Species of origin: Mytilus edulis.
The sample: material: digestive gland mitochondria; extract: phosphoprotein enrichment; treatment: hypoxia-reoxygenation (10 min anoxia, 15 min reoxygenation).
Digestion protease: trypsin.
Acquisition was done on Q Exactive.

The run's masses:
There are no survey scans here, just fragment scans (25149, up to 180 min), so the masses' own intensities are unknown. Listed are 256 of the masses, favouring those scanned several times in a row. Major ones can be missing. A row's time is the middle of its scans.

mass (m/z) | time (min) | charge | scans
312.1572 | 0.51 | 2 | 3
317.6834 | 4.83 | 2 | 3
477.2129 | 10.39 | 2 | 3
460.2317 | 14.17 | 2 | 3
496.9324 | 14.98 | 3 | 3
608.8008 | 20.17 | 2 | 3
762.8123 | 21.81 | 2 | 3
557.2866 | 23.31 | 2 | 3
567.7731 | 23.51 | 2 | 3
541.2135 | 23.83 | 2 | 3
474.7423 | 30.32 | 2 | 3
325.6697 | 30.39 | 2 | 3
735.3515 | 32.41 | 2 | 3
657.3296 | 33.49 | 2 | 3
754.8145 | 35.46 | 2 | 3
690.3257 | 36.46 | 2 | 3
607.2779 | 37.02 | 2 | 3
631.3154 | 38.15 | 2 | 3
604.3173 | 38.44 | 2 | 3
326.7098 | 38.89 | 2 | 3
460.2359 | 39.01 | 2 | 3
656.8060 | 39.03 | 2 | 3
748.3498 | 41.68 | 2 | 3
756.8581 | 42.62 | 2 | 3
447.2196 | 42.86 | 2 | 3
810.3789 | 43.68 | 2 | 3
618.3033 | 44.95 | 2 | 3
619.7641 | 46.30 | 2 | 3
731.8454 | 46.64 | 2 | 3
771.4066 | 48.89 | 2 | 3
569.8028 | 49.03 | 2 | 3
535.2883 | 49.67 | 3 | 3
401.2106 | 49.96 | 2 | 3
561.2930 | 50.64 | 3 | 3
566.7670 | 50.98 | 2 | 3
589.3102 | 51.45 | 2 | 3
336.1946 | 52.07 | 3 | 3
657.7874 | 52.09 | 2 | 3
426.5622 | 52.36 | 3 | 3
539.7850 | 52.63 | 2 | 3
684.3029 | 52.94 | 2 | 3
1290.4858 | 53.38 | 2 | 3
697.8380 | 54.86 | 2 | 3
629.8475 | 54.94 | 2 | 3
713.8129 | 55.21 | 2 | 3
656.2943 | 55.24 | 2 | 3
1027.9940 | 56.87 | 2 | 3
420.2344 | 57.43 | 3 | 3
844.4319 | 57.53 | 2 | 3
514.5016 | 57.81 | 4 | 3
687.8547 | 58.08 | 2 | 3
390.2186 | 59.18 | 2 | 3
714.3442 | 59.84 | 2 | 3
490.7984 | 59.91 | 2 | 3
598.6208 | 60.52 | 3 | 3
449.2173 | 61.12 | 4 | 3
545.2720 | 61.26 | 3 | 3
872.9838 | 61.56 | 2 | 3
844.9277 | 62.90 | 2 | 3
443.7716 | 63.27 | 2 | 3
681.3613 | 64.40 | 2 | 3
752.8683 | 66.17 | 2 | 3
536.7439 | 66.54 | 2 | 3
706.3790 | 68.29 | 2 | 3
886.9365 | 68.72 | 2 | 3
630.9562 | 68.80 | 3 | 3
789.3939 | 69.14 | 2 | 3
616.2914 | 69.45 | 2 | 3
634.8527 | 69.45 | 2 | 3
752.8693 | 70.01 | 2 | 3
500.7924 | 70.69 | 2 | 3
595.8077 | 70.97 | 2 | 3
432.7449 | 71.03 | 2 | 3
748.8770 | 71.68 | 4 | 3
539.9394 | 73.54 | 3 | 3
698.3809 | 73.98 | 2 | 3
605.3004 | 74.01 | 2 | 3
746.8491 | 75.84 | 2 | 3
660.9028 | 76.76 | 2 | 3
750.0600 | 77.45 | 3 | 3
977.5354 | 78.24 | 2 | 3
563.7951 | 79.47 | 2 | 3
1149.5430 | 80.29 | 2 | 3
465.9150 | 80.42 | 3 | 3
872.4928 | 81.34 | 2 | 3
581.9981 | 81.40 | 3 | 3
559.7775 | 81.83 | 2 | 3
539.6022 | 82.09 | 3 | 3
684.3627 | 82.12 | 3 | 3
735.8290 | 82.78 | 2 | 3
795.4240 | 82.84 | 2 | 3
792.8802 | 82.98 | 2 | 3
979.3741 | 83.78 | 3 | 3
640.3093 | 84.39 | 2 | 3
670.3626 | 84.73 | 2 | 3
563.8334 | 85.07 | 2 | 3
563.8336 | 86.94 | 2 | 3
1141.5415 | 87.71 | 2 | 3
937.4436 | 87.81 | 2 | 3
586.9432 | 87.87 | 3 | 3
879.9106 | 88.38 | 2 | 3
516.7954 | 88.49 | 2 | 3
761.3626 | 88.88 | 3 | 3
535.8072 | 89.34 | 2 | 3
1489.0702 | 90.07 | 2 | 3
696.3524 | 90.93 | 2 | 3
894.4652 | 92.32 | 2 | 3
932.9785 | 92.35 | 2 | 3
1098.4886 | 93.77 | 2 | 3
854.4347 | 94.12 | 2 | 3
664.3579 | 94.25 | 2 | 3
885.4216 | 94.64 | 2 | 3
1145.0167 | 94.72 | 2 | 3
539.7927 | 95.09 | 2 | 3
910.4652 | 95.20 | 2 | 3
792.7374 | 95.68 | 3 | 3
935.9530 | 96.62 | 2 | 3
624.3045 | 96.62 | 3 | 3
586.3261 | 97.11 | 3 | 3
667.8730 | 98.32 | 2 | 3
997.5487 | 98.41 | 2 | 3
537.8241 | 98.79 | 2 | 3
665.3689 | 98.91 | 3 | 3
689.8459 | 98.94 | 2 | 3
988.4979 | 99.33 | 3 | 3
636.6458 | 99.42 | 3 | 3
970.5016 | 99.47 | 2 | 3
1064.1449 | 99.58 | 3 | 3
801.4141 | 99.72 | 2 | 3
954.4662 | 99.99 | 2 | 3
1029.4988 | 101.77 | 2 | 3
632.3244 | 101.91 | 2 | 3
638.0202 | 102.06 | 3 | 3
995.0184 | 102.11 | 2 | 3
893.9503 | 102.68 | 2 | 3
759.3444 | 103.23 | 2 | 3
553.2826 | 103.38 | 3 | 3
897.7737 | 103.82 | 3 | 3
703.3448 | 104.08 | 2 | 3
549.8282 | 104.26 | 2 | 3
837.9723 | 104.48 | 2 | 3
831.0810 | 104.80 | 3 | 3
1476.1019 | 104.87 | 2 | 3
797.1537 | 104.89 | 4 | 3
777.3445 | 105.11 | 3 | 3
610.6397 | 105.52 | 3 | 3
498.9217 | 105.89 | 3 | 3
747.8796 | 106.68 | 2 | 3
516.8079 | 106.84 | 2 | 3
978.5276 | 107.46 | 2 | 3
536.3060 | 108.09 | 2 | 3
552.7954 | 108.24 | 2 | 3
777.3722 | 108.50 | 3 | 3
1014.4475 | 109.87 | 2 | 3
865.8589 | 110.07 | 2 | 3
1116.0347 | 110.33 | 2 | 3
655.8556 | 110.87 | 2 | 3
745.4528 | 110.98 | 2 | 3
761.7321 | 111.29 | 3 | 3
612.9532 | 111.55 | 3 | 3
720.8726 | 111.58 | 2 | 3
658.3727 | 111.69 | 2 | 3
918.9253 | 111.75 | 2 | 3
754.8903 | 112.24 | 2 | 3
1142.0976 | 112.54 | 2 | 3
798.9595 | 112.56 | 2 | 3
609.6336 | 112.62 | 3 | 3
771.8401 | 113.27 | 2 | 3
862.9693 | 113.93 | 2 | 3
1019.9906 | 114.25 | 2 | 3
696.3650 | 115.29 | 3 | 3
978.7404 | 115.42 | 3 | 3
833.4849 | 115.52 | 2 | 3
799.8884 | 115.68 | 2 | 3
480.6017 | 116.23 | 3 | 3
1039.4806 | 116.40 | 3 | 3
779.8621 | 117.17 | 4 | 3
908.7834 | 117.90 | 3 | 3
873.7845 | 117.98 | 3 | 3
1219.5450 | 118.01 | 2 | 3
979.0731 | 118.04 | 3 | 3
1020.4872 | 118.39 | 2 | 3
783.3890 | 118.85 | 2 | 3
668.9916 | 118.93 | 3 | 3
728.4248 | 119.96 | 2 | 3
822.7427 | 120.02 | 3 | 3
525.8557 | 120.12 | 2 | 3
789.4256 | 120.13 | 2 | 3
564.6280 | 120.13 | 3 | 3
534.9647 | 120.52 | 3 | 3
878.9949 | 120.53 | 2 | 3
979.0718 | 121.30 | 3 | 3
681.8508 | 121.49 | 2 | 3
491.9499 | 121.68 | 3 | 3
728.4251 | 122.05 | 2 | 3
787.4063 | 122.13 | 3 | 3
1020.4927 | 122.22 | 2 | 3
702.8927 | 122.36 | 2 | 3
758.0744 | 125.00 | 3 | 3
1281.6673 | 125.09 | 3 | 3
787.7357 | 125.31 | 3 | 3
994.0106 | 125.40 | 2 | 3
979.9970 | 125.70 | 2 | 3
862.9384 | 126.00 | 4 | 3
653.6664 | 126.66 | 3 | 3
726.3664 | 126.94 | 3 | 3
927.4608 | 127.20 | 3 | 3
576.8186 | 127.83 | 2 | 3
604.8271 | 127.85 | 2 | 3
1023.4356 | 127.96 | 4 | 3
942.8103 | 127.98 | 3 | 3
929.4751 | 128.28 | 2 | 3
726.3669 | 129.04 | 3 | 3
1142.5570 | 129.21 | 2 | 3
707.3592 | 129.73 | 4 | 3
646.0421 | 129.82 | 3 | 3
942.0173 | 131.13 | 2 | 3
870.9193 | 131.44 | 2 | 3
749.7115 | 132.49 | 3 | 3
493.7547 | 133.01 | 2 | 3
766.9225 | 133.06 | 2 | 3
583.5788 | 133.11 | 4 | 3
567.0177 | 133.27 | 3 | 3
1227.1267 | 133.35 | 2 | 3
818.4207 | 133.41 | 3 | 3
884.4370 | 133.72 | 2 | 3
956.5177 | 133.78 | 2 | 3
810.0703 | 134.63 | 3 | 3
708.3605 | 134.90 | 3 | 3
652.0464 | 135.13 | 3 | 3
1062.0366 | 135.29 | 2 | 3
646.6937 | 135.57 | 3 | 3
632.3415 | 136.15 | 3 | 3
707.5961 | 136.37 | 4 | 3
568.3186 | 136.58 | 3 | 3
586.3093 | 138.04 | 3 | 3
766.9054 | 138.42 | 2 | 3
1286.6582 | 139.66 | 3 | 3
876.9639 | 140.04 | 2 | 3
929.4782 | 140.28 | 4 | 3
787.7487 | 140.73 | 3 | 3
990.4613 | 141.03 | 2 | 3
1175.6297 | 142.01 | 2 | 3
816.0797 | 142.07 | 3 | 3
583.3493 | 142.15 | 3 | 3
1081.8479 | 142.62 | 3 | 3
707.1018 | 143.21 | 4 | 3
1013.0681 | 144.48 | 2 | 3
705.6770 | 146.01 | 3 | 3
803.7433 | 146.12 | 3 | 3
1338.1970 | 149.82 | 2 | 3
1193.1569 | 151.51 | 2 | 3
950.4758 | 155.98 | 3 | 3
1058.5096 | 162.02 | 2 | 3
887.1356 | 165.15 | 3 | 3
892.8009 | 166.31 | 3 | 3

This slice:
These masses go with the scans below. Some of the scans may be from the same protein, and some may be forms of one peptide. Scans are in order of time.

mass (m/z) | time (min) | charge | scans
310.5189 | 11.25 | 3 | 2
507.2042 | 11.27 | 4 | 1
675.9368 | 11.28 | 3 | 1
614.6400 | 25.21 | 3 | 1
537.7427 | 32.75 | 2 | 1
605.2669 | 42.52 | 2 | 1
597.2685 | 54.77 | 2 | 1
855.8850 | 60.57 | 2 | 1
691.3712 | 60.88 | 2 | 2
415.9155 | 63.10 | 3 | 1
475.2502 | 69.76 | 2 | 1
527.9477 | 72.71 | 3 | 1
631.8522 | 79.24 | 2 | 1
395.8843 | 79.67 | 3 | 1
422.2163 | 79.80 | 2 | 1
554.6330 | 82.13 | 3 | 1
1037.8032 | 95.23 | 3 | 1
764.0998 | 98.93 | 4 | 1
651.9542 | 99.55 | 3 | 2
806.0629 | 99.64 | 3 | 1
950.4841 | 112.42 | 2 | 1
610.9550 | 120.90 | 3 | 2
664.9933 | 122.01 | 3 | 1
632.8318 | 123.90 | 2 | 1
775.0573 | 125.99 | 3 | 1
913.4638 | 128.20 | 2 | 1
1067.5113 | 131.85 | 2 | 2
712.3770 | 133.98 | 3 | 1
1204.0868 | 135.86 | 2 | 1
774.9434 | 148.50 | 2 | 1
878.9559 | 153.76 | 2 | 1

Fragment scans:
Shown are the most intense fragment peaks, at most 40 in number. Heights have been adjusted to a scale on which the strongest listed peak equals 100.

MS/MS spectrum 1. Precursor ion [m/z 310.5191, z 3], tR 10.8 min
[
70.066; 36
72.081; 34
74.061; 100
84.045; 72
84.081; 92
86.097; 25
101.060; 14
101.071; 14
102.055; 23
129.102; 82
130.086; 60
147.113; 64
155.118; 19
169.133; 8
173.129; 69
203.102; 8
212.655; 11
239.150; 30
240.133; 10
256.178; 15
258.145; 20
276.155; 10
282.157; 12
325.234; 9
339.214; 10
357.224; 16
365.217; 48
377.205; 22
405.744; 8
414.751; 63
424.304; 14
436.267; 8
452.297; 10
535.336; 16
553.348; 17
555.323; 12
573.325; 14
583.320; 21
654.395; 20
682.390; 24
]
Call: RLSTPVEK, 90% or RLSPTVEK, 5%
Protein: SEFIR domain-containing protein (MEDL_10868, A0A8S3QK44)
Fragment matches (top candidate): 70.07 -> imm. P, 72.08 -> imm. V, 74.06 -> y1^2+, 84.05 -> imm. E-H2O, 84.08 -> imm. K-NH3, 86.10 -> imm. L/I, 102.06 -> imm. E, 129.10 -> y1-H2O, 130.09 -> y1-NH3, 147.11 -> y1, 258.15 -> y2-H2O, 276.16 -> y2, 339.21 -> b3-H2O, 357.22 -> b3, 555.32 -> b5, 573.33 -> y5, 654.40 -> b6

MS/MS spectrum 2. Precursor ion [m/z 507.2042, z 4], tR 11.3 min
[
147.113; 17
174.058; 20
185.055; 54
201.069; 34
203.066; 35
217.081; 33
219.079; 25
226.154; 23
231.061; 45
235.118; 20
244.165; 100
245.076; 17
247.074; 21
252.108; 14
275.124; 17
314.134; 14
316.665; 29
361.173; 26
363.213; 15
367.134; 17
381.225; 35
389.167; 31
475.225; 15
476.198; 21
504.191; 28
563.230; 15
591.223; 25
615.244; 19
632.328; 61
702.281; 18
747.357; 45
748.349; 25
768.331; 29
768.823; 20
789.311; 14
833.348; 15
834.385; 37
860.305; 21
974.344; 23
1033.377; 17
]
Call: MDDEDDRNNSSDGGHHPK, 90%
Protein: Apextrin C-terminal domain-containing protein (MEDL_28642, A0A8S3S184)
Fragment matches: 147.11 -> y1, 219.08 -> a2, 226.15 -> y2-H2O, 244.17 -> y2, 247.07 -> b2, 252.11 -> int. GGH, 316.67 -> y6^2+, 363.21 -> y3-H2O, 367.13 -> int. DGGH, 381.23 -> y3, 389.17 -> int. GGHH, 632.33 -> y6, 747.36 -> y7, 768.33 -> y14^2+, 834.39 -> y8

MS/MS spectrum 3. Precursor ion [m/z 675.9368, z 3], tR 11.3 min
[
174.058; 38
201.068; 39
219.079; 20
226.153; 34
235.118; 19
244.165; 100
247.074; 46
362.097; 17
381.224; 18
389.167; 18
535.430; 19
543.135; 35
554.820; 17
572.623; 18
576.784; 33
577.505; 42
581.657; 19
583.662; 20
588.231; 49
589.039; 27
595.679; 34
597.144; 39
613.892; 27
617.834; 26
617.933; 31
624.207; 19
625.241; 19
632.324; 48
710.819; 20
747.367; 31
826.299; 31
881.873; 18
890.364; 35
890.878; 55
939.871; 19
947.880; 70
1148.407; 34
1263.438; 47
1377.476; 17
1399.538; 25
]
Same neutral mass as scan 2, in a different charge state and at about the same time. Recurring here: scan 2's b2, y2, y3 and y6.
Call: MDDEDDRNNSSDGGHHPK, 90%
Protein: Apextrin C-terminal domain-containing protein (MEDL_28642, A0A8S3S184)
Fragment matches: 219.08 -> a2, 226.15 -> y2-H2O, 244.17 -> y2, 247.07 -> b2, 362.10 -> b3, 381.22 -> y3, 389.17 -> int. GGHH, 632.32 -> y6, 710.82 -> y13^2+, 890.36 -> y16^2+, 947.88 -> y17^2+

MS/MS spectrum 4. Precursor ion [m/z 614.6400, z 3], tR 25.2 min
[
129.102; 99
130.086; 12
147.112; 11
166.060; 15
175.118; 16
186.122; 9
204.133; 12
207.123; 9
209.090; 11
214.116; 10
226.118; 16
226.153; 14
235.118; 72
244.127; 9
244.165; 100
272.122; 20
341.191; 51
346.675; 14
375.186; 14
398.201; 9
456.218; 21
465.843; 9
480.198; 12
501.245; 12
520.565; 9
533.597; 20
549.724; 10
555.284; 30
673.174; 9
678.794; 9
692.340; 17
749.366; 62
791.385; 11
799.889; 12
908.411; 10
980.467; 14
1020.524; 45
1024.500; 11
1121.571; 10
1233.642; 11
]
Call: DKPHMNVGTIGHVDHGK, 99%
Protein: Elongation factor Tu, mitochondrial (MEDL_8704, A0A8S3QDV1)
Fragment matches: 129.10 -> y1-H2O, 130.09 -> y1-NH3, 147.11 -> y1, 186.12 -> y2-H2O, 204.13 -> y2, 207.12 -> int. PH-CO, 214.12 -> int. NV, 226.12 -> b2-H2O, 226.15 -> int. KP, 235.12 -> int. PH, 244.13 -> b2, 341.19 -> y3, 346.68 -> y6^2+, 375.19 -> y7^2+, 456.22 -> y4, 480.20 -> int. PHMN, 501.25 -> y14^3+, 533.60 -> y15^3+, 555.28 -> y5, 692.34 -> y6, 749.37 -> y7, 791.39 -> y15-NH3^2+, 799.89 -> y15^2+, 980.47 -> b9, 1020.52 -> y10

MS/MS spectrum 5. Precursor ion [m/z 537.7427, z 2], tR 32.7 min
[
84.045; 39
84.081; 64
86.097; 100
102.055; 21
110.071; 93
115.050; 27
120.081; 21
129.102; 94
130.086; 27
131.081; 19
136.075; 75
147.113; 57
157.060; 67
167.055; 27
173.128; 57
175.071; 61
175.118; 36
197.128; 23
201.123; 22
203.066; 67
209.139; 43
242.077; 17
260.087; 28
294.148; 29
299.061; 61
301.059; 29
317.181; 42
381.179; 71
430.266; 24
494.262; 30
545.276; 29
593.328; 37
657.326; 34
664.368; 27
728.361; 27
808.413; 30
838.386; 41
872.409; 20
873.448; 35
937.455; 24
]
Call: SDGSAYISM(+15.99)K, 99%
Protein: Apextrin C-terminal domain-containing protein (MEDL_28642, A0A8S3S184)
Fragment matches: 84.08 -> imm. K-NH3, 86.10 -> imm. L/I, 129.10 -> y1-H2O, 130.09 -> y1-NH3, 136.08 -> imm. Y, 147.11 -> y1, 175.07 -> a2, 203.07 -> b2, 242.08 -> b3-H2O, 260.09 -> b3, 294.15 -> y2, 317.18 -> y3-CH4SO, 381.18 -> y3, 430.27 -> y4-CH4SO, 494.26 -> y4, 593.33 -> y5-CH4SO, 657.33 -> y5, 664.37 -> y6-CH4SO, 728.36 -> y6, 808.41 -> y8-CH4SO, 872.41 -> y8

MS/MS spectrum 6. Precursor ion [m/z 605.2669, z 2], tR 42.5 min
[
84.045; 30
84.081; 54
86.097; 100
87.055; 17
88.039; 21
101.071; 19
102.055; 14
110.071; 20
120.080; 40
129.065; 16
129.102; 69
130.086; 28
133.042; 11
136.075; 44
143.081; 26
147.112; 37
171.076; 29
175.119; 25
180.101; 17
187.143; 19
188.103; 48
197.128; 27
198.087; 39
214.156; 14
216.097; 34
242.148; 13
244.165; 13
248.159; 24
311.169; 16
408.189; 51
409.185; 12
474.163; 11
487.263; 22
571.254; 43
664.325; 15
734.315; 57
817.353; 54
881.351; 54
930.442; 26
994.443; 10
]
Call: NTIM(+15.99)YYC(+57.02)TK, 99%
Protein: Apextrin C-terminal domain-containing protein (MEDL_28642, A0A8S3S184)
Fragment matches: 84.08 -> imm. K-NH3, 86.10 -> imm. L/I, 87.06 -> a1, 129.10 -> y1-H2O, 130.09 -> y1-NH3, 133.04 -> imm. C(cam), 136.08 -> imm. Y, 147.11 -> y1, 188.10 -> a2, 198.09 -> b2-H2O, 216.10 -> b2, 248.16 -> y2, 311.17 -> b3-H2O, 408.19 -> y3, 571.25 -> y4, 734.32 -> y5, 817.35 -> y6-CH4SO, 881.35 -> y6, 930.44 -> y7-CH4SO, 994.44 -> y7

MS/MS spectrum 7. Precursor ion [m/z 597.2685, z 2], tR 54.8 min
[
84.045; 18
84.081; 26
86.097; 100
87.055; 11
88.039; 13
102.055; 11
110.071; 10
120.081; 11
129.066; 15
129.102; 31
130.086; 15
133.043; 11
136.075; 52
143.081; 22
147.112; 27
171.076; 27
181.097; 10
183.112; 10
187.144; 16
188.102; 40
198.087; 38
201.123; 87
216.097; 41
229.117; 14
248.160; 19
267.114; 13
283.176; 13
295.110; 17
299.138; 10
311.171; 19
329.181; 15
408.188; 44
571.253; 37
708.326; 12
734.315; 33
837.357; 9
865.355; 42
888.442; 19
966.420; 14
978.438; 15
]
Relative to scan 6, this peptide measures about 16.00 Da lighter. The peaks in common include scan 6's b2, y1, y2, y3, y4 and y5. Shifted by that mass: scan 6's y6 to 865.36, y7 to 978.44.
Call: NTIMYYC(+57.02)TK, 99%
Protein: Apextrin C-terminal domain-containing protein (MEDL_28642, A0A8S3S184)
Fragment matches: 84.08 -> imm. K-NH3, 86.10 -> imm. L/I, 87.06 -> a1, 129.10 -> y1-H2O, 130.09 -> y1-NH3, 133.04 -> imm. C(cam), 136.08 -> imm. Y, 147.11 -> y1, 188.10 -> a2, 198.09 -> b2-H2O, 216.10 -> b2, 248.16 -> y2, 267.11 -> int. MY-CO, 295.11 -> int. MY, 311.17 -> b3-H2O, 329.18 -> b3, 408.19 -> y3, 571.25 -> y4, 734.32 -> y5, 865.36 -> y6, 978.44 -> y7

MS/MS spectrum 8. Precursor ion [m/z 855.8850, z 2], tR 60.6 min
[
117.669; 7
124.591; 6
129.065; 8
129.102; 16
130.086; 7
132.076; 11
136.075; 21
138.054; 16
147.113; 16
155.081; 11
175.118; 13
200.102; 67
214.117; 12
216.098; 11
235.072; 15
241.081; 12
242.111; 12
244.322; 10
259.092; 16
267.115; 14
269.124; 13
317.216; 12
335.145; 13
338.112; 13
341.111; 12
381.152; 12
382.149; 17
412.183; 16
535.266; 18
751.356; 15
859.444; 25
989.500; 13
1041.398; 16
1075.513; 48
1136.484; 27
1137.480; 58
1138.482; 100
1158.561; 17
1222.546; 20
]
Call: GAAMSAM(+15.99)SEGNLEEAVK, 98%
Protein: ST13 (MEDL_22120, A0A8S3RF16)
Fragment matches: 129.07 -> b2, 129.10 -> y1-H2O, 130.09 -> y1-NH3, 147.11 -> y1, 200.10 -> b3, 317.22 -> y3, 859.44 -> y8, 1075.51 -> y10, 1136.48 -> b12, 1158.56 -> y11-CH4SO, 1222.55 -> y11

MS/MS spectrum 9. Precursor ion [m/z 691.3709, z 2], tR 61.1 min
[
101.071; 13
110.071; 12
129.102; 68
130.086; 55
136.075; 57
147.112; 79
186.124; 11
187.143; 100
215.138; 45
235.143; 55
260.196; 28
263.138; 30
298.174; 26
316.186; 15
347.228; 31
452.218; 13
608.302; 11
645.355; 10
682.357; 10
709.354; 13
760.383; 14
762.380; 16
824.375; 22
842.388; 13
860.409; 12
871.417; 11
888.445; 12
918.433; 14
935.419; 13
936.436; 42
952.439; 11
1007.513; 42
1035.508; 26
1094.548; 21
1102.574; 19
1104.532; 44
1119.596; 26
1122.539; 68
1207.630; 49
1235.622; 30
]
Call: YVLDRDSSVSLK, 99%
Protein: VDAC2 (MEDL_32492, A0A8S3SPQ5)
Fragment matches: 129.10 -> y1-H2O, 130.09 -> y1-NH3, 136.08 -> imm. Y, 147.11 -> y1, 235.14 -> a2, 260.20 -> y2, 263.14 -> b2, 347.23 -> y3, 682.36 -> parent-H2O^2+, 762.38 -> b6, 918.43 -> b8-H2O, 936.44 -> b8, 1007.51 -> a9, 1035.51 -> b9, 1094.55 -> a10, 1102.57 -> y10-NH3, 1104.53 -> b10-H2O, 1119.60 -> y10, 1122.54 -> b10, 1207.63 -> a11, 1235.62 -> b11
Looks chimeric with: TLTIQDTGVGM(+15.99)TK, 2+, precursor 690.86. Ions: 215.14 -> b2, 316.19 -> b3, 452.22 -> y4, 608.30 -> y6, 709.35 -> y7, 824.38 -> y8, 952.44 -> y9

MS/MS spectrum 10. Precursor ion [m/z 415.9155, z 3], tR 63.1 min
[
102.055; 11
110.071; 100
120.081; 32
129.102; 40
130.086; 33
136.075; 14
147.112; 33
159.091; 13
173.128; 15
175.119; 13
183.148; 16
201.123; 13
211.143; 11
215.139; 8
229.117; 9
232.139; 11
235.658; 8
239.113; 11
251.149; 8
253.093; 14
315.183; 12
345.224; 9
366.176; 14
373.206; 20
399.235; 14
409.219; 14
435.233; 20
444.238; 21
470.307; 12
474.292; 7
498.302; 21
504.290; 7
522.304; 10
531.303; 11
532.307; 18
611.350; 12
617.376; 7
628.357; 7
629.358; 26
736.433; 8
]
Call: HTGLLLHDLVK, 99%
Protein: EIF4G (MEDL_344, A0A8S3PNE5)
Fragment matches: 110.07 -> imm. H, 129.10 -> y1-H2O, 130.09 -> y1-NH3, 147.11 -> y1, 201.12 -> int. DL-CO, 229.12 -> int. DL, 239.11 -> b2, 251.15 -> int. LH, 253.09 -> int. HD, 366.18 -> int. LHD, 409.22 -> b4, 435.23 -> b8-H2O^2+, 444.24 -> b8^2+, 474.29 -> y4, 504.29 -> b5-H2O, 522.30 -> b5, 611.35 -> y5, 617.38 -> b6-H2O

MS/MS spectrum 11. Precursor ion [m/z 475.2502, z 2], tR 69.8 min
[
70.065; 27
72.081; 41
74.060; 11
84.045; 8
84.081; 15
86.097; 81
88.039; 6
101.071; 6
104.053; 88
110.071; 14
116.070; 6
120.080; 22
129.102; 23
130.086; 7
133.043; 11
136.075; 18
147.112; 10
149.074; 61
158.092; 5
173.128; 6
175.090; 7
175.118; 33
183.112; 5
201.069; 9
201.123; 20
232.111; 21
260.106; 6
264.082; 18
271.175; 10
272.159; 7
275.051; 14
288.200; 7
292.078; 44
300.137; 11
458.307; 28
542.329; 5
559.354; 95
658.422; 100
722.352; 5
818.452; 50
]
Call: MC(+57.02)VTGLIR, 99%
Protein: Large ribosomal subunit protein bL17m (MEDL_42786, A0A8S3TEI0)
Fragment matches: 72.08 -> imm. V, 74.06 -> imm. T, 86.10 -> imm. L/I, 104.05 -> imm. M, 133.04 -> imm. C(cam), 158.09 -> y1-NH3, 173.13 -> int. VT-CO, 175.12 -> y1, 183.11 -> int. VT-H2O, 201.12 -> int. VT, 232.11 -> int. C(+57.02)V-CO, 260.11 -> int. C(+57.02)V, 264.08 -> a2, 271.18 -> y2-NH3, 272.16 -> int. TGL, 288.20 -> y2, 292.08 -> b2, 458.31 -> y4, 542.33 -> y5-NH3, 559.35 -> y5, 658.42 -> y6, 818.45 -> y7

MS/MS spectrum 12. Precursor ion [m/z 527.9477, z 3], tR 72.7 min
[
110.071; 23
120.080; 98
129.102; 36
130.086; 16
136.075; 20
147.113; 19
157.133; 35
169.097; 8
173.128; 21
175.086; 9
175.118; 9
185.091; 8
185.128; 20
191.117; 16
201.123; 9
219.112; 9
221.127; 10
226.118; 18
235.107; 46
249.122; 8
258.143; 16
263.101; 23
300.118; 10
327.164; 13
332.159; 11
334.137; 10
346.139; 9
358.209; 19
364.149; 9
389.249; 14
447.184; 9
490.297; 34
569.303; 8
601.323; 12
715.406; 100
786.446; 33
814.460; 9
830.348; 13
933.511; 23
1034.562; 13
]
Call: LAFDTTFAPQTGK(+57.02)K, 75% or something unlisted, 25%
Protein: VDAC2 (MEDL_32492, A0A8S3SPQ5), if the peptide is right
Fragment matches: 120.08 -> imm. F, 129.10 -> y1-H2O, 130.09 -> y1-NH3, 147.11 -> y1, 157.13 -> a2, 169.10 -> int. AP, 185.13 -> b2, 191.12 -> int. AF-CO, 219.11 -> int. AF, 221.13 -> int. TF-CO, 226.12 -> int. PQ, 235.11 -> int. FD-CO, 249.12 -> int. TF, 263.10 -> int. FD, 327.16 -> int. PQT, 334.14 -> int. AFD, 346.14 -> int. FDT-H2O, 358.21 -> y6^2+, 364.15 -> int. FDT, 389.25 -> y3, 490.30 -> y4, 569.30 -> int. PQTGK(+57.02), 601.32 -> y5-NH3, 715.41 -> y6, 786.45 -> y7, 933.51 -> y8, 1034.56 -> y9

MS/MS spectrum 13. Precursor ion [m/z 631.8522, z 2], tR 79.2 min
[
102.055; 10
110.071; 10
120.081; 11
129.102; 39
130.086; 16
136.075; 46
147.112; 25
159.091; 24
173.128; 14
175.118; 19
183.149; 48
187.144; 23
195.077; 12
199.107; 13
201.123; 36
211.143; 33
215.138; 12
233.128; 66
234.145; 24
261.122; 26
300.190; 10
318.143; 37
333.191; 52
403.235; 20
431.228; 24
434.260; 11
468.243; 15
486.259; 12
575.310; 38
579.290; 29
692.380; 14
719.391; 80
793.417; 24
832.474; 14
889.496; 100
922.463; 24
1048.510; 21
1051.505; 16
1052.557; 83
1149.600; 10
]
Call: LPYGISPTSLSK, 99%
Protein: Peroxisomal membrane protein PEX16 (MEDL_2328, A0A8S3PVE6)
Fragment matches: 129.10 -> y1-H2O, 130.09 -> y1-NH3, 136.08 -> imm. Y, 147.11 -> y1, 173.13 -> int. IS-CO, 183.15 -> a2, 199.11 -> int. PT, 201.12 -> int. IS, 211.14 -> b2, 233.13 -> int. PY-CO, 234.15 -> y2, 261.12 -> int. PY, 318.14 -> int. PYG, 403.24 -> a4, 431.23 -> b4, 434.26 -> y4, 575.31 -> y11^2+, 719.39 -> y7, 832.47 -> y8, 889.50 -> y9, 1052.56 -> y10

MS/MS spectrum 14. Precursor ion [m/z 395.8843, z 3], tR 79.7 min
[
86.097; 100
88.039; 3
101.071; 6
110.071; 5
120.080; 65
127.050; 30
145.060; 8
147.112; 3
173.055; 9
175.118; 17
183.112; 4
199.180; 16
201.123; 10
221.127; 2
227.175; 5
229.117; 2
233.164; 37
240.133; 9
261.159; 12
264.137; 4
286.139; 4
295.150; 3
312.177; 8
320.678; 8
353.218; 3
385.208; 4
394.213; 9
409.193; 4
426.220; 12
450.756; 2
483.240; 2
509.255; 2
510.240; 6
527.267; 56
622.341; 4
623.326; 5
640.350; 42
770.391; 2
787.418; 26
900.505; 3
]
Call: GDLLFLTNHR, 99%
Protein: Signal peptidase complex catalytic subunit SEC11 (MEDL_33669, A0A8S3SJ12)
Fragment matches: 86.10 -> imm. L/I, 88.04 -> imm. D, 110.07 -> imm. H, 120.08 -> imm. F, 145.06 -> a2, 173.06 -> b2, 175.12 -> y1, 199.18 -> int. LL-CO, 201.12 -> int. DL-CO, 227.18 -> int. LL, 229.12 -> int. DL, 233.16 -> int. LF-CO, 261.16 -> int. LF, 264.14 -> y4^2+, 286.14 -> b3, 295.15 -> y2-NH3, 312.18 -> y2, 320.68 -> y5^2+, 385.21 -> y6-H2O^2+, 394.21 -> y6^2+, 409.19 -> y3-NH3, 426.22 -> y3, 450.76 -> y7^2+, 509.26 -> y4-H2O, 510.24 -> y4-NH3, 527.27 -> y4, 622.34 -> y5-H2O, 623.33 -> y5-NH3, 640.35 -> y5, 770.39 -> y6-NH3, 787.42 -> y6, 900.51 -> y7

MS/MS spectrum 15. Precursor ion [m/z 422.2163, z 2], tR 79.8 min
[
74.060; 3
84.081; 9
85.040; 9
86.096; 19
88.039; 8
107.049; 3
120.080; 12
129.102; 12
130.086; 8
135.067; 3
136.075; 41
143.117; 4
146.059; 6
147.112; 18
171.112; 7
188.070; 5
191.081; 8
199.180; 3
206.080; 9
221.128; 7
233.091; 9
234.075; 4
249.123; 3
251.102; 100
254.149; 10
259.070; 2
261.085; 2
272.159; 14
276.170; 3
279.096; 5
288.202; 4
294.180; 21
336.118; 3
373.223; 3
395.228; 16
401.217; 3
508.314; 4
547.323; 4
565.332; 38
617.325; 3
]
Call: DYGLTFK, 99%
Protein: VDAC2 (MEDL_32492, A0A8S3SPQ5)
Fragment matches: 74.06 -> imm. T, 84.08 -> imm. K-NH3, 86.10 -> imm. L/I, 88.04 -> a1, 120.08 -> imm. F, 129.10 -> y1-H2O, 130.09 -> y1-NH3, 136.08 -> imm. Y, 143.12 -> int. GL-CO, 147.11 -> y1, 171.11 -> int. GL, 221.13 -> int. TF-CO, 249.12 -> int. TF, 251.10 -> a2, 254.15 -> int. GLT-H2O, 261.09 -> b2-H2O, 272.16 -> int. GLT, 276.17 -> y2-H2O, 279.10 -> b2, 294.18 -> y2, 336.12 -> b3, 395.23 -> y3, 508.31 -> y4, 547.32 -> y5-H2O, 565.33 -> y5

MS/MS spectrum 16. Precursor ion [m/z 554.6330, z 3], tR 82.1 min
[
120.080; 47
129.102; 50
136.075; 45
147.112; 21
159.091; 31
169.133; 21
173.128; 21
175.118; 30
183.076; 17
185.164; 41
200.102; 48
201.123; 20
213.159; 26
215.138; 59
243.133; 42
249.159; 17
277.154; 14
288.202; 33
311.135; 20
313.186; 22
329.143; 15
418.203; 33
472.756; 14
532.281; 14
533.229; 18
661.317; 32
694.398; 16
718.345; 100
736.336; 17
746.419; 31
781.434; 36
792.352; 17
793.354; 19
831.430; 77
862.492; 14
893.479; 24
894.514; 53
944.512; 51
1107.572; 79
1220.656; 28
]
Call: IEAQIYLLGKDEGGR, 99%
Protein: Elongation factor Tu, mitochondrial (MEDL_8704, A0A8S3QDV1)
Fragment matches: 136.08 -> imm. Y, 175.12 -> y1, 200.10 -> int. AQ, 215.14 -> a2, 243.13 -> b2, 249.16 -> int. IY-CO, 277.15 -> int. IY, 311.14 -> int. EAQ-H2O, 313.19 -> int. AQI, 329.14 -> int. EAQ, 418.20 -> y4, 472.76 -> y9^2+, 533.23 -> y5, 661.32 -> y6, 718.35 -> y7, 831.43 -> y8, 944.51 -> y9, 1107.57 -> y10, 1220.66 -> y11

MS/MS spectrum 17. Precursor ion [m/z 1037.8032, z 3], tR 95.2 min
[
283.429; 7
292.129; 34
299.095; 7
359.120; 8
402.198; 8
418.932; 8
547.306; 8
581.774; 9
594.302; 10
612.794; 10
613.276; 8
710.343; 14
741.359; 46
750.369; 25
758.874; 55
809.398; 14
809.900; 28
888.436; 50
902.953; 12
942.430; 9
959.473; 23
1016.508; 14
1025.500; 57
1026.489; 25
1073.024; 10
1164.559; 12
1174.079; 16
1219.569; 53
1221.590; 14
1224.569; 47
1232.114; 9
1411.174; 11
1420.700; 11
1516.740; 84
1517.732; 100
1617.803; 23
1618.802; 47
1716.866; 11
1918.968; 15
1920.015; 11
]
Call: YQDNEDSN(+0.98)NINSVTPSIGHHFFGTFNR, 40% or YQDNEDSNNINSVTPSIGHHFFGTFNR with an M+1 precursor, 35% or YQDNEDSNN(+0.98)INSVTPSIGHHFFGTFNR, 5% or YQDN(+0.98)EDSNNINSVTPSIGHHFFGTFNR, 5% or something unlisted, 15%
Protein: Apextrin C-terminal domain-containing protein (MEDL_28642, A0A8S3S184)
Fragment matches (top candidate): 292.13 -> b2, 359.12 -> int. DNE, 402.20 -> int. NSVT, 581.77 -> y9^2+, 594.30 -> y5, 710.34 -> y12^2+, 741.36 -> y6, 750.37 -> y13-NH3^2+, 758.87 -> y13^2+, 809.40 -> y14^2+, 888.44 -> y7, 959.47 -> y17^2+, 1025.50 -> y8, 1073.02 -> y19^2+, 1174.08 -> y21^2+, 1219.57 -> y10, 1516.74 -> y13, 1517.73 -> y13 iso1, 1617.80 -> y14, 1716.87 -> y15

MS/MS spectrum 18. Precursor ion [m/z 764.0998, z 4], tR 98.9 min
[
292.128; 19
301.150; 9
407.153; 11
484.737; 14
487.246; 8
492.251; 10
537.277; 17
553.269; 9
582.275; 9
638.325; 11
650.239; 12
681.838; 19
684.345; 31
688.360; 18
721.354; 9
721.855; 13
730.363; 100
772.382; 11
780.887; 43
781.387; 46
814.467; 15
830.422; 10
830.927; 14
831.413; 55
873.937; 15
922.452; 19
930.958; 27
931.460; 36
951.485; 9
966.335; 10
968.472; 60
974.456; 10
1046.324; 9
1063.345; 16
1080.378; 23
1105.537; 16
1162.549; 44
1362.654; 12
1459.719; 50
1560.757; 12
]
Call: YQDNEDSNNINSVTPSIGHHFFGTFGR, 99%
Protein: Apextrin C-terminal domain-containing protein (MEDL_28642, A0A8S3S184)
Fragment matches: 292.13 -> b2, 301.15 -> int. NSV, 407.15 -> b3, 484.74 -> y8^2+, 487.25 -> y13^3+, 537.28 -> y5, 553.27 -> y9^2+, 638.33 -> y11^2+, 650.24 -> b5, 681.84 -> y12^2+, 684.35 -> y6, 721.35 -> y13-H2O^2+, 721.86 -> y13-NH3^2+, 730.36 -> y13^2+, 780.89 -> y14^2+, 781.39 -> y14^2+ iso1, 830.42 -> y15^2+, 830.93 -> y15^2+ iso1, 831.41 -> y7, 873.94 -> y16^2+, 922.45 -> y17-NH3^2+, 930.96 -> y17^2+, 931.46 -> y17^2+ iso1, 966.34 -> b8, 968.47 -> y8, 1080.38 -> b9, 1105.54 -> y9, 1162.55 -> y10, 1459.72 -> y13, 1560.76 -> y14

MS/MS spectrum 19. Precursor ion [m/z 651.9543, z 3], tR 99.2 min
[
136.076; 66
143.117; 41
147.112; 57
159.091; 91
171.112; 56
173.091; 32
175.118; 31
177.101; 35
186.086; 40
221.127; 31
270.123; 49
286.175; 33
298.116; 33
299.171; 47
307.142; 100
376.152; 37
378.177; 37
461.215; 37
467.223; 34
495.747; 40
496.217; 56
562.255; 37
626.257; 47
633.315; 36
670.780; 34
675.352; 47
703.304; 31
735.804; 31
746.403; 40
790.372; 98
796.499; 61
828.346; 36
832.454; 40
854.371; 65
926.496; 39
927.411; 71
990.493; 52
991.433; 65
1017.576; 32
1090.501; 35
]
Call: LGQWEDAYHDLTM(+15.99)AC(+57.02)K, 99%
Protein: ST13 (MEDL_22120, A0A8S3RF16)
Fragment matches: 136.08 -> imm. Y, 143.12 -> a2, 147.11 -> y1, 159.09 -> imm. W, 171.11 -> b2, 186.09 -> int. GQ, 299.17 -> b3, 307.14 -> y2, 378.18 -> y3, 461.22 -> y4-CH4SO, 467.22 -> int. HDLT, 496.22 -> y8^2+, 626.26 -> y5, 670.78 -> y11^2+, 675.35 -> y6-CH4SO, 790.37 -> y7-CH4SO, 828.35 -> y13^2+, 854.37 -> y7, 991.43 -> y8, 1090.50 -> y9-CH4SO

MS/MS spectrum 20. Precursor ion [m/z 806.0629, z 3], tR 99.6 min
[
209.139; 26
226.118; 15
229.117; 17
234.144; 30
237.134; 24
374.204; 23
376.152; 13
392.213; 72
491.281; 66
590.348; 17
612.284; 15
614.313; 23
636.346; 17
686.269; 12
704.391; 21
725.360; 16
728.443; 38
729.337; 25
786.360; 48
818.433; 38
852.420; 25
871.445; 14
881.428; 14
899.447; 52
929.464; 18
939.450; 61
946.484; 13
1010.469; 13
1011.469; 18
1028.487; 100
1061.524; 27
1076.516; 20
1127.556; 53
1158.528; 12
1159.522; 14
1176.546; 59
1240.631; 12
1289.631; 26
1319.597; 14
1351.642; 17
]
Call: KNELEDGIEVLDDQNNVVGTSK, 99%
Protein: SFXN5 (MEDL_6910, A0A8S3Q6Y0)
Fragment matches: 226.12 -> b2-NH3, 229.12 -> int. EV, 234.14 -> y2, 374.20 -> y4-H2O, 392.21 -> y4, 491.28 -> y5, 590.35 -> y6, 614.31 -> b5, 704.39 -> y7, 729.34 -> b6, 786.36 -> b7, 818.43 -> y8, 871.45 -> a8, 881.43 -> b8-H2O, 899.45 -> b8, 929.46 -> y9-NH3, 946.48 -> y9, 1010.47 -> b9-H2O, 1011.47 -> b9-NH3, 1028.49 -> b9, 1061.52 -> y10, 1127.56 -> b10, 1158.53 -> y11-H2O, 1159.52 -> y11-NH3, 1176.55 -> y11, 1240.63 -> b11, 1289.63 -> y12

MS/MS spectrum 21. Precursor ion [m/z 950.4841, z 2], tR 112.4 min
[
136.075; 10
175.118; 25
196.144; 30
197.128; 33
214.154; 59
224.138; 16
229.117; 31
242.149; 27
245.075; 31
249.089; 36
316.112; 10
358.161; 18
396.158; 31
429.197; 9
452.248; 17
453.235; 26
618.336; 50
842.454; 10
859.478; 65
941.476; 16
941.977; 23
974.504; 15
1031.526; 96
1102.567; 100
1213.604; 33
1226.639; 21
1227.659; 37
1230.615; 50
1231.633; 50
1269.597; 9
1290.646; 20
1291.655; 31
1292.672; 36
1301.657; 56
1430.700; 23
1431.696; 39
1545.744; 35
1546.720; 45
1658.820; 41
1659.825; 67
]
Call: QILDEAQAGDQIGC(+57.02)LLR, 99%
Protein: Elongation factor Tu, mitochondrial (MEDL_8704, A0A8S3QDV1)
Fragment matches: 175.12 -> y1, 214.15 -> a2, 224.14 -> b2-H2O, 229.12 -> int. LD, 242.15 -> b2, 245.08 -> int. DE, 316.11 -> int. DEA, 358.16 -> int. LDE, 429.20 -> int. LDEA, 452.25 -> b4-H2O, 453.24 -> b4-NH3, 618.34 -> y5, 842.45 -> y7-NH3, 859.48 -> y7, 941.48 -> parent-H2O^2+, 941.98 -> parent-H2O^2+ iso1, 974.50 -> y8, 1031.53 -> y9, 1102.57 -> y10, 1213.60 -> y11-NH3, 1230.62 -> y11, 1301.66 -> y12, 1430.70 -> y13, 1431.70 -> y13 iso1, 1658.82 -> y15, 1659.83 -> y15 iso1

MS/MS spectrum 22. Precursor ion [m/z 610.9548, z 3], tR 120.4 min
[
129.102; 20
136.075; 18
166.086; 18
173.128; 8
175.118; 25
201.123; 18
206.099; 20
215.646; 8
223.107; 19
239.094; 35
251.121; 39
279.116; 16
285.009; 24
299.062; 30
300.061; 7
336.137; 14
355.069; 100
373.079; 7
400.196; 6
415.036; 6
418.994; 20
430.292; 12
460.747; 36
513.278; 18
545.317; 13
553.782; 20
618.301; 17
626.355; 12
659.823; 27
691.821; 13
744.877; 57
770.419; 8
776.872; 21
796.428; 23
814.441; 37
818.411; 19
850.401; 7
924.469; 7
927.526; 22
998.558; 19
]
Call: MFGLM(+15.99)EADFLDDVRR, 99%
Protein: Signal peptidase complex catalytic subunit SEC11 (MEDL_33669, A0A8S3SJ12)
Fragment matches: 175.12 -> y1, 215.65 -> y3^2+, 251.12 -> a2, 279.12 -> b2, 336.14 -> b3, 430.29 -> y3, 460.75 -> y7^2+, 545.32 -> y4, 553.78 -> y9^2+, 618.30 -> y10^2+, 659.82 -> y11-CH4SO^2+, 691.82 -> y11^2+, 744.88 -> y13-CH4SO^2+, 776.87 -> y13^2+, 818.41 -> y14-CH4SO^2+, 850.40 -> y14^2+

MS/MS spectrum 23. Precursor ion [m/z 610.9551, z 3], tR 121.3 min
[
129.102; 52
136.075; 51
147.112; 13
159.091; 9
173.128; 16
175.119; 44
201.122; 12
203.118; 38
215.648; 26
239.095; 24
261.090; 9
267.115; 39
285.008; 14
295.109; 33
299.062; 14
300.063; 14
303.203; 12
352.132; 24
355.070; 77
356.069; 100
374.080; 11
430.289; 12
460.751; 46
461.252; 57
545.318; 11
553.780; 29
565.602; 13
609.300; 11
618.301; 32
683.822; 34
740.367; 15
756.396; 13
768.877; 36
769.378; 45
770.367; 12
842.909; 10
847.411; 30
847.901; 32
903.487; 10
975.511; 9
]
The same precursor as scan 22. A modification may sit on another residue here, which would move the fragments between the two sites. Recurring here: that scan's y1, y3, y3^2+, y4, y7^2+, y9^2+ and y10^2+.
Call: M(+15.99)FGLMEADFLDDVRR, 99%
Protein: Signal peptidase complex catalytic subunit SEC11 (MEDL_33669, A0A8S3SJ12)
Fragment matches: 175.12 -> y1, 215.65 -> y3^2+, 267.12 -> a2, 295.11 -> b2, 352.13 -> b3, 430.29 -> y3, 460.75 -> y7^2+, 545.32 -> y4, 553.78 -> y9^2+, 609.30 -> y10-H2O^2+, 618.30 -> y10^2+, 683.82 -> y11^2+, 740.37 -> y12^2+, 756.40 -> y6-NH3, 768.88 -> y13^2+, 769.38 -> y13^2+ iso1

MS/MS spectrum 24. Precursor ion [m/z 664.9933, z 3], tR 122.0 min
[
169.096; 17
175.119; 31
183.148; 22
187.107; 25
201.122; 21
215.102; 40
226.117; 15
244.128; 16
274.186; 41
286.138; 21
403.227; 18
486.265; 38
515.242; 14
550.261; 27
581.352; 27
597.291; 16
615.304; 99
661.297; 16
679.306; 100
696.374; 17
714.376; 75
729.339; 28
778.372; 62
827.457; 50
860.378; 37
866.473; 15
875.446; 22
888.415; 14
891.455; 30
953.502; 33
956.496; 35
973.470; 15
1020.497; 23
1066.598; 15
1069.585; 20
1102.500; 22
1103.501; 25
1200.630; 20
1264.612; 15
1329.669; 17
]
Call: VDAADKEMLELVEM(+15.99)EVR, 99%
Protein: Elongation factor Tu, mitochondrial (MEDL_8704, A0A8S3QDV1)
Fragment matches: 175.12 -> y1, 187.11 -> a2, 215.10 -> b2, 244.13 -> int. DK, 274.19 -> y2, 286.14 -> b3, 403.23 -> y3, 486.27 -> y4-CH4SO, 550.26 -> y4, 615.30 -> y5-CH4SO, 661.30 -> y5-H2O, 679.31 -> y5, 714.38 -> y6-CH4SO, 729.34 -> b7, 778.37 -> y6, 827.46 -> y7-CH4SO, 860.38 -> b8, 891.46 -> y7, 956.50 -> y8-CH4SO, 973.47 -> b9, 1020.50 -> y8, 1069.59 -> y9-CH4SO, 1102.50 -> b10, 1103.50 -> b10 iso1, 1200.63 -> y10-CH4SO, 1264.61 -> y10, 1329.67 -> y11-CH4SO

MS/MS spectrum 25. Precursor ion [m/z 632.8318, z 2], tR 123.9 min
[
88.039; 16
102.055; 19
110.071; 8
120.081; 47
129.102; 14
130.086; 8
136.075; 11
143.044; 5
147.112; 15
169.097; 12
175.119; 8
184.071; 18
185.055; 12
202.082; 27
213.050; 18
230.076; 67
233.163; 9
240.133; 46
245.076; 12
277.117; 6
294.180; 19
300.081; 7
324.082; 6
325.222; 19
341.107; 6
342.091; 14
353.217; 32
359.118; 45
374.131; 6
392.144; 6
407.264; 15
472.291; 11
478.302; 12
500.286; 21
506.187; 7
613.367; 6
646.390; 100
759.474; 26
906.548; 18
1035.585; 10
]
Call: NDEFLPAALFK, 99%
Protein: TMBIM6 (MEDL_43497, A0A8S3TB11)
Fragment matches: 88.04 -> imm. D, 102.06 -> imm. E, 120.08 -> imm. F, 129.10 -> y1-H2O, 130.09 -> y1-NH3, 147.11 -> y1, 169.10 -> int. PA, 202.08 -> a2, 213.05 -> b2-NH3, 230.08 -> b2, 240.13 -> int. PAA, 245.08 -> int. DE, 277.12 -> int. EF, 294.18 -> y2, 341.11 -> b3-H2O, 342.09 -> b3-NH3, 353.22 -> int. LPAA, 359.12 -> b3, 374.13 -> int. DEF-H2O, 392.14 -> int. DEF, 407.26 -> y3, 478.30 -> y4, 500.29 -> int. PAALF, 506.19 -> b4, 646.39 -> y6, 759.47 -> y7, 906.55 -> y8, 1035.59 -> y9

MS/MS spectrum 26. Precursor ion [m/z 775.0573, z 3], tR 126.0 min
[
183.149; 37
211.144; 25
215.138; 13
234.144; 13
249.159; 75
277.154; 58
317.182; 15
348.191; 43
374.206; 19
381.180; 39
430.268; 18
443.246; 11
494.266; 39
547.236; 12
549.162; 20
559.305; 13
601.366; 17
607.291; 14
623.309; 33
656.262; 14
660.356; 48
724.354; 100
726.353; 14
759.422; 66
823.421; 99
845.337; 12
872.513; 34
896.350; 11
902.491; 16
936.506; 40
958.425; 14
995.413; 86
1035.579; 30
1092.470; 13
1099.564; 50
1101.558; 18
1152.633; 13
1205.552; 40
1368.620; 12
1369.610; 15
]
Call: no confident match

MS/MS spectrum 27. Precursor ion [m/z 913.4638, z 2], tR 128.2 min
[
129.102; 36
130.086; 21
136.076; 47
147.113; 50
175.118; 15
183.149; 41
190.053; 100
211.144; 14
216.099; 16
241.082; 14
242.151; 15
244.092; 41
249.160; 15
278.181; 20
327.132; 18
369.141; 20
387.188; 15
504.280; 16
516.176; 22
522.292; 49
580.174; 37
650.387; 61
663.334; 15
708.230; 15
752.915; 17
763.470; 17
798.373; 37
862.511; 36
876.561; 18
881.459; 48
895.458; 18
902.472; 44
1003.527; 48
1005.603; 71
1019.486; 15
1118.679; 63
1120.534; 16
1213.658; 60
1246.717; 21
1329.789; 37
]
Call: (+42.01)-M(+15.99)DQM(+15.99)QLELLKEFVK, 90%
Protein: ST13 (MEDL_22120, A0A8S3RF16)
Fragment matches: 129.10 -> y1-H2O, 130.09 -> y1-NH3, 147.11 -> y1, 190.05 -> b1, 216.10 -> int. DQ-CO, 241.08 -> b2-CH4SO, 242.15 -> int. QL, 244.09 -> int. DQ, 369.14 -> b3-CH4SO, 504.28 -> y4-H2O, 516.18 -> b4-CH4SO, 522.29 -> y4, 580.17 -> b4, 650.39 -> y5, 708.23 -> b5, 752.92 -> y12-NH3^2+, 763.47 -> y6, 876.56 -> y7, 881.46 -> parent-CH4SO^2+, 1005.60 -> y8, 1118.68 -> y9

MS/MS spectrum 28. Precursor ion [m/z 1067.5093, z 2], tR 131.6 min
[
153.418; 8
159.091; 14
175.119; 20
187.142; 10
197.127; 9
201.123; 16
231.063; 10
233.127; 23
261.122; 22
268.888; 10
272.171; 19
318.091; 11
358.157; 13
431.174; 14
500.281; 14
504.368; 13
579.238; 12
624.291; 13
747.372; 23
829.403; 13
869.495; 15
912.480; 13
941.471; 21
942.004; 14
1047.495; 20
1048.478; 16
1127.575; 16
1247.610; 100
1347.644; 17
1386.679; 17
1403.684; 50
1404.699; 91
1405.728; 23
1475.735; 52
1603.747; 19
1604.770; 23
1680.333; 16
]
Call: no reliable match

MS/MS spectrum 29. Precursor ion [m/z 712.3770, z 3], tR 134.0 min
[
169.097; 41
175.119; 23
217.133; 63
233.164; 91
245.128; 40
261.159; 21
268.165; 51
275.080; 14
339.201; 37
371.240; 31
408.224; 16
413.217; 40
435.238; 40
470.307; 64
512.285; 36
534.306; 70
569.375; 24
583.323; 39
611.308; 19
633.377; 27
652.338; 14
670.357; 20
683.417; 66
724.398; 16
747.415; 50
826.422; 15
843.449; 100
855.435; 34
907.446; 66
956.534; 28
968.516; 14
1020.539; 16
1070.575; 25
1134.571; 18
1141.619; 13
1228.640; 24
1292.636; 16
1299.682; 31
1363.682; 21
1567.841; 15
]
Call: FIPFPAVASANIC(+57.02)NVVLM(+15.99)R, 99%
Protein: SFXN5 (MEDL_6910, A0A8S3Q6Y0)
Fragment matches: 175.12 -> y1, 233.16 -> a2, 261.16 -> b2, 268.17 -> int. PAV, 339.20 -> int. PAVA, 371.24 -> y3-CH4SO, 413.22 -> int. PFPA, 435.24 -> y3, 470.31 -> y4-CH4SO, 512.29 -> int. PFPAV, 534.31 -> y4, 569.38 -> y5-CH4SO, 583.32 -> int. PFPAVA, 633.38 -> y5, 683.42 -> y6-CH4SO, 747.42 -> y6, 843.45 -> y7-CH4SO, 907.45 -> y7, 956.53 -> y8-CH4SO, 1020.54 -> y8, 1070.58 -> y9-CH4SO, 1134.57 -> y9, 1141.62 -> y10-CH4SO, 1228.64 -> y11-CH4SO, 1292.64 -> y11, 1299.68 -> y12-CH4SO, 1363.68 -> y12

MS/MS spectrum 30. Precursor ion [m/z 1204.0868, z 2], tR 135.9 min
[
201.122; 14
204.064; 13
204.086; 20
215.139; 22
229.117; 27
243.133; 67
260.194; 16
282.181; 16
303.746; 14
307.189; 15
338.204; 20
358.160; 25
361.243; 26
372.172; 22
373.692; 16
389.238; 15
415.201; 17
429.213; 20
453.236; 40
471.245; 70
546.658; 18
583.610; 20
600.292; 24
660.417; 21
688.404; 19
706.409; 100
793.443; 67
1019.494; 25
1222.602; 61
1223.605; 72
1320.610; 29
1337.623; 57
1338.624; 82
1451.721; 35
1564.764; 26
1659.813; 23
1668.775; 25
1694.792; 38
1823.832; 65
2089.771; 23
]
Call: ELLDLEENLDGENESPTFTLK with an M+1 precursor, 80% or ELLDLEEN(+0.98)LDGENESPTFTLK, 10%
Protein: Peroxisomal membrane protein PEX16 (MEDL_2328, A0A8S3PVE6)
Fragment matches (top candidate): 201.12 -> int. LD-CO, 215.14 -> a2, 229.12 -> int. LD, 243.13 -> b2, 260.19 -> y2, 338.20 -> b3-H2O, 358.16 -> int. DLE, 361.24 -> y3, 372.17 -> int. LEE, 453.24 -> b4-H2O, 471.25 -> b4, 688.40 -> y6-H2O, 706.41 -> y6, 793.44 -> y7, 1019.49 -> y9-NH3, 1222.60 -> y11, 1223.61 -> y11 iso1, 1320.61 -> y12-NH3, 1337.62 -> y12, 1338.62 -> y12 iso1, 1564.76 -> y14

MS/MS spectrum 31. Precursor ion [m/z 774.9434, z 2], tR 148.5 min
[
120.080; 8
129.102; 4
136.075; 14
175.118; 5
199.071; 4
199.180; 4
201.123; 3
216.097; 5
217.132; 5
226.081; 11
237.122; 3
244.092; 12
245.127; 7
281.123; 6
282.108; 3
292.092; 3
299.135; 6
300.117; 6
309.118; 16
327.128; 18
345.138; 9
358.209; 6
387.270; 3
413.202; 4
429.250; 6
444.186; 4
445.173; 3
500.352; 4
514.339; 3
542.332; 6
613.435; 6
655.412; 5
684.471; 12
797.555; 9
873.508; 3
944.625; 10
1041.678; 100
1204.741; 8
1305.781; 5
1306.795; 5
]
Call: ENTYPFLALIVLR, 99%
Protein: FAF2 (MEDL_60695, A0A8S3UX99)
Fragment matches: 120.08 -> imm. F, 136.08 -> imm. Y, 175.12 -> y1, 216.10 -> a2, 217.13 -> int. PF-CO, 226.08 -> b2-H2O, 244.09 -> b2, 245.13 -> int. PF, 327.13 -> b3-H2O, 345.14 -> b3, 358.21 -> int. PFL, 387.27 -> y3, 429.25 -> int. PFLA, 500.35 -> y4, 542.33 -> int. PFLAL, 613.44 -> y5, 655.41 -> int. PFLALI, 684.47 -> y6, 797.56 -> y7, 944.63 -> y8, 1041.68 -> y9, 1204.74 -> y10, 1305.78 -> y11, 1306.80 -> y11 iso1

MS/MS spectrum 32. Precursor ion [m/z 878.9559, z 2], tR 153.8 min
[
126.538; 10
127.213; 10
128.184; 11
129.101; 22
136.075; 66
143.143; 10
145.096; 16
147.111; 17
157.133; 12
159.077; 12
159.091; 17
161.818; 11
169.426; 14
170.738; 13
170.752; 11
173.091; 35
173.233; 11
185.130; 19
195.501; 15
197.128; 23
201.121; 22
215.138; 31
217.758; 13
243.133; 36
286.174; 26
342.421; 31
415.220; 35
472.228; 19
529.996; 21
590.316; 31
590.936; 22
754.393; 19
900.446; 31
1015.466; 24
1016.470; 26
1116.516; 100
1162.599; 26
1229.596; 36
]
Call: TALELLTDFYNDLTK, 99%
Protein: Uncharacterized protein (MEDL_68992, A0A8S3VJ16)
Fragment matches: 129.10 -> y1-H2O, 136.08 -> imm. Y, 145.10 -> a2, 147.11 -> y1, 157.13 -> int. AL-CO, 173.09 -> b2, 185.13 -> int. AL, 197.13 -> int. LT-H2O, 215.14 -> int. LT, 243.13 -> int. LE, 286.17 -> b3, 415.22 -> b4, 590.32 -> y5, 900.45 -> y7, 1015.47 -> y8, 1016.47 -> y8 iso1, 1116.52 -> y9, 1229.60 -> y10

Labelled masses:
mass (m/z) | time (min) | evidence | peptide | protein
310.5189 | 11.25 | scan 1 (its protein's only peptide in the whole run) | RLSTPVEK | SEFIR domain-containing protein (A0A8S3QK44) (rests on one peptide)
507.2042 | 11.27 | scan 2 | MDDEDDRNNSSDGGHHPK | Apextrin C-terminal domain-containing protein (A0A8S3S184)
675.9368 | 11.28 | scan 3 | MDDEDDRNNSSDGGHHPK | Apextrin C-terminal domain-containing protein (A0A8S3S184)
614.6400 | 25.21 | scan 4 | DKPHMNVGTIGHVDHGK | Elongation factor Tu, mitochondrial (A0A8S3QDV1)
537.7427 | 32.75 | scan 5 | SDGSAYISM(+15.99)K | Apextrin C-terminal domain-containing protein (A0A8S3S184)
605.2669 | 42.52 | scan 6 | NTIM(+15.99)YYC(+57.02)TK | Apextrin C-terminal domain-containing protein (A0A8S3S184)
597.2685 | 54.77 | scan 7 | NTIMYYC(+57.02)TK | Apextrin C-terminal domain-containing protein (A0A8S3S184)
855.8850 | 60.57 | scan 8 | GAAMSAM(+15.99)SEGNLEEAVK | ST13 (A0A8S3RF16)
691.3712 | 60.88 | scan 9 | YVLDRDSSVSLK | VDAC2 (A0A8S3SPQ5)
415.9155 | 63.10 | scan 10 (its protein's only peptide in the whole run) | HTGLLLHDLVK | EIF4G (A0A8S3PNE5) (rests on one peptide)
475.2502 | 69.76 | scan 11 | MC(+57.02)VTGLIR | Large ribosomal subunit protein bL17m (A0A8S3TEI0)
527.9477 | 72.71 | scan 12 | LAFDTTFAPQTGK(+57.02)K (uncertain) | VDAC2 (A0A8S3SPQ5), if the peptide is right
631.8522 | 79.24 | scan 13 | LPYGISPTSLSK | Peroxisomal membrane protein PEX16 (A0A8S3PVE6)
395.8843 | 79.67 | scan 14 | GDLLFLTNHR | Signal peptidase complex catalytic subunit SEC11 (A0A8S3SJ12)
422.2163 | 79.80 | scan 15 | DYGLTFK | VDAC2 (A0A8S3SPQ5)
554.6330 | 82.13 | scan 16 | IEAQIYLLGKDEGGR | Elongation factor Tu, mitochondrial (A0A8S3QDV1)
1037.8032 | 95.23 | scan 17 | YQDNEDSN(+0.98)NINSVTPSIGHHFFGTFNR (uncertain) | Apextrin C-terminal domain-containing protein (A0A8S3S184)
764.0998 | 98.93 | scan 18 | YQDNEDSNNINSVTPSIGHHFFGTFGR | Apextrin C-terminal domain-containing protein (A0A8S3S184)
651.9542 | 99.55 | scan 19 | LGQWEDAYHDLTM(+15.99)AC(+57.02)K | ST13 (A0A8S3RF16)
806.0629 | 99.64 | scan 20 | KNELEDGIEVLDDQNNVVGTSK | SFXN5 (A0A8S3Q6Y0)
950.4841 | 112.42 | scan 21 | QILDEAQAGDQIGC(+57.02)LLR | Elongation factor Tu, mitochondrial (A0A8S3QDV1)
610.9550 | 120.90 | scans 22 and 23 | M(+15.99)FGLMEADFLDDVRR | Signal peptidase complex catalytic subunit SEC11 (A0A8S3SJ12)
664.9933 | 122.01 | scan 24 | VDAADKEMLELVEM(+15.99)EVR | Elongation factor Tu, mitochondrial (A0A8S3QDV1)
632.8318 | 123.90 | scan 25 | NDEFLPAALFK | TMBIM6 (A0A8S3TB11)
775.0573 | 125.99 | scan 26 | unknown | -
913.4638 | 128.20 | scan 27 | (+42.01)-M(+15.99)DQM(+15.99)QLELLKEFVK | ST13 (A0A8S3RF16)
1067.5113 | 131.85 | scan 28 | unknown | -
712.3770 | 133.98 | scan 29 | FIPFPAVASANIC(+57.02)NVVLM(+15.99)R | SFXN5 (A0A8S3Q6Y0)
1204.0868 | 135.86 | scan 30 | ELLDLEENLDGENESPTFTLK with an M+1 precursor (uncertain) | Peroxisomal membrane protein PEX16 (A0A8S3PVE6)
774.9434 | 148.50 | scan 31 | ENTYPFLALIVLR | FAF2 (A0A8S3UX99)
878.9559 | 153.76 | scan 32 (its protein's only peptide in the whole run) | TALELLTDFYNDLTK | Uncharacterized protein (A0A8S3VJ16) (rests on one peptide)

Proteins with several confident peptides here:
- Scans 2, 3, 5, 6, 7, 17 and 18: 5 peptides of Apextrin C-terminal domain-containing protein (MEDL_28642, A0A8S3S184). These scans cover residues 43-69, 308-343, 409-418 and 449-466 of its 479 residues.
- Scans 4, 16, 21 and 24: 4 peptides of Elongation factor Tu, mitochondrial (MEDL_8704, A0A8S3QDV1). These scans cover residues 69-85, 198-214, 325-341 and 366-380 of its 481 residues.
- Scans 8, 19 and 27: 3 peptides of ST13 (MEDL_22120, A0A8S3RF16). These scans cover residues 1-14, 120-136 and 196-211 of its 401 residues.
- Scans 9 and 15: 2 peptides of VDAC2 (MEDL_32492, A0A8S3SPQ5). These scans cover residues 104-110 and 263-274 of its 321 residues. Scan 12 may belong here too.
- Scans 13 and 30: 2 peptides of Peroxisomal membrane protein PEX16 (MEDL_2328, A0A8S3PVE6). These scans cover residues 165-185 and 221-232 of its 354 residues.
- Scans 14, 22 and 23: 2 peptides of Signal peptidase complex catalytic subunit SEC11 (MEDL_33669, A0A8S3SJ12). These scans cover residues 1-15 and 67-76 of its 168 residues.
- Scans 20 and 29: 2 peptides of SFXN5 (MEDL_6910, A0A8S3Q6Y0). These scans cover residues 434-474 of its 581 residues.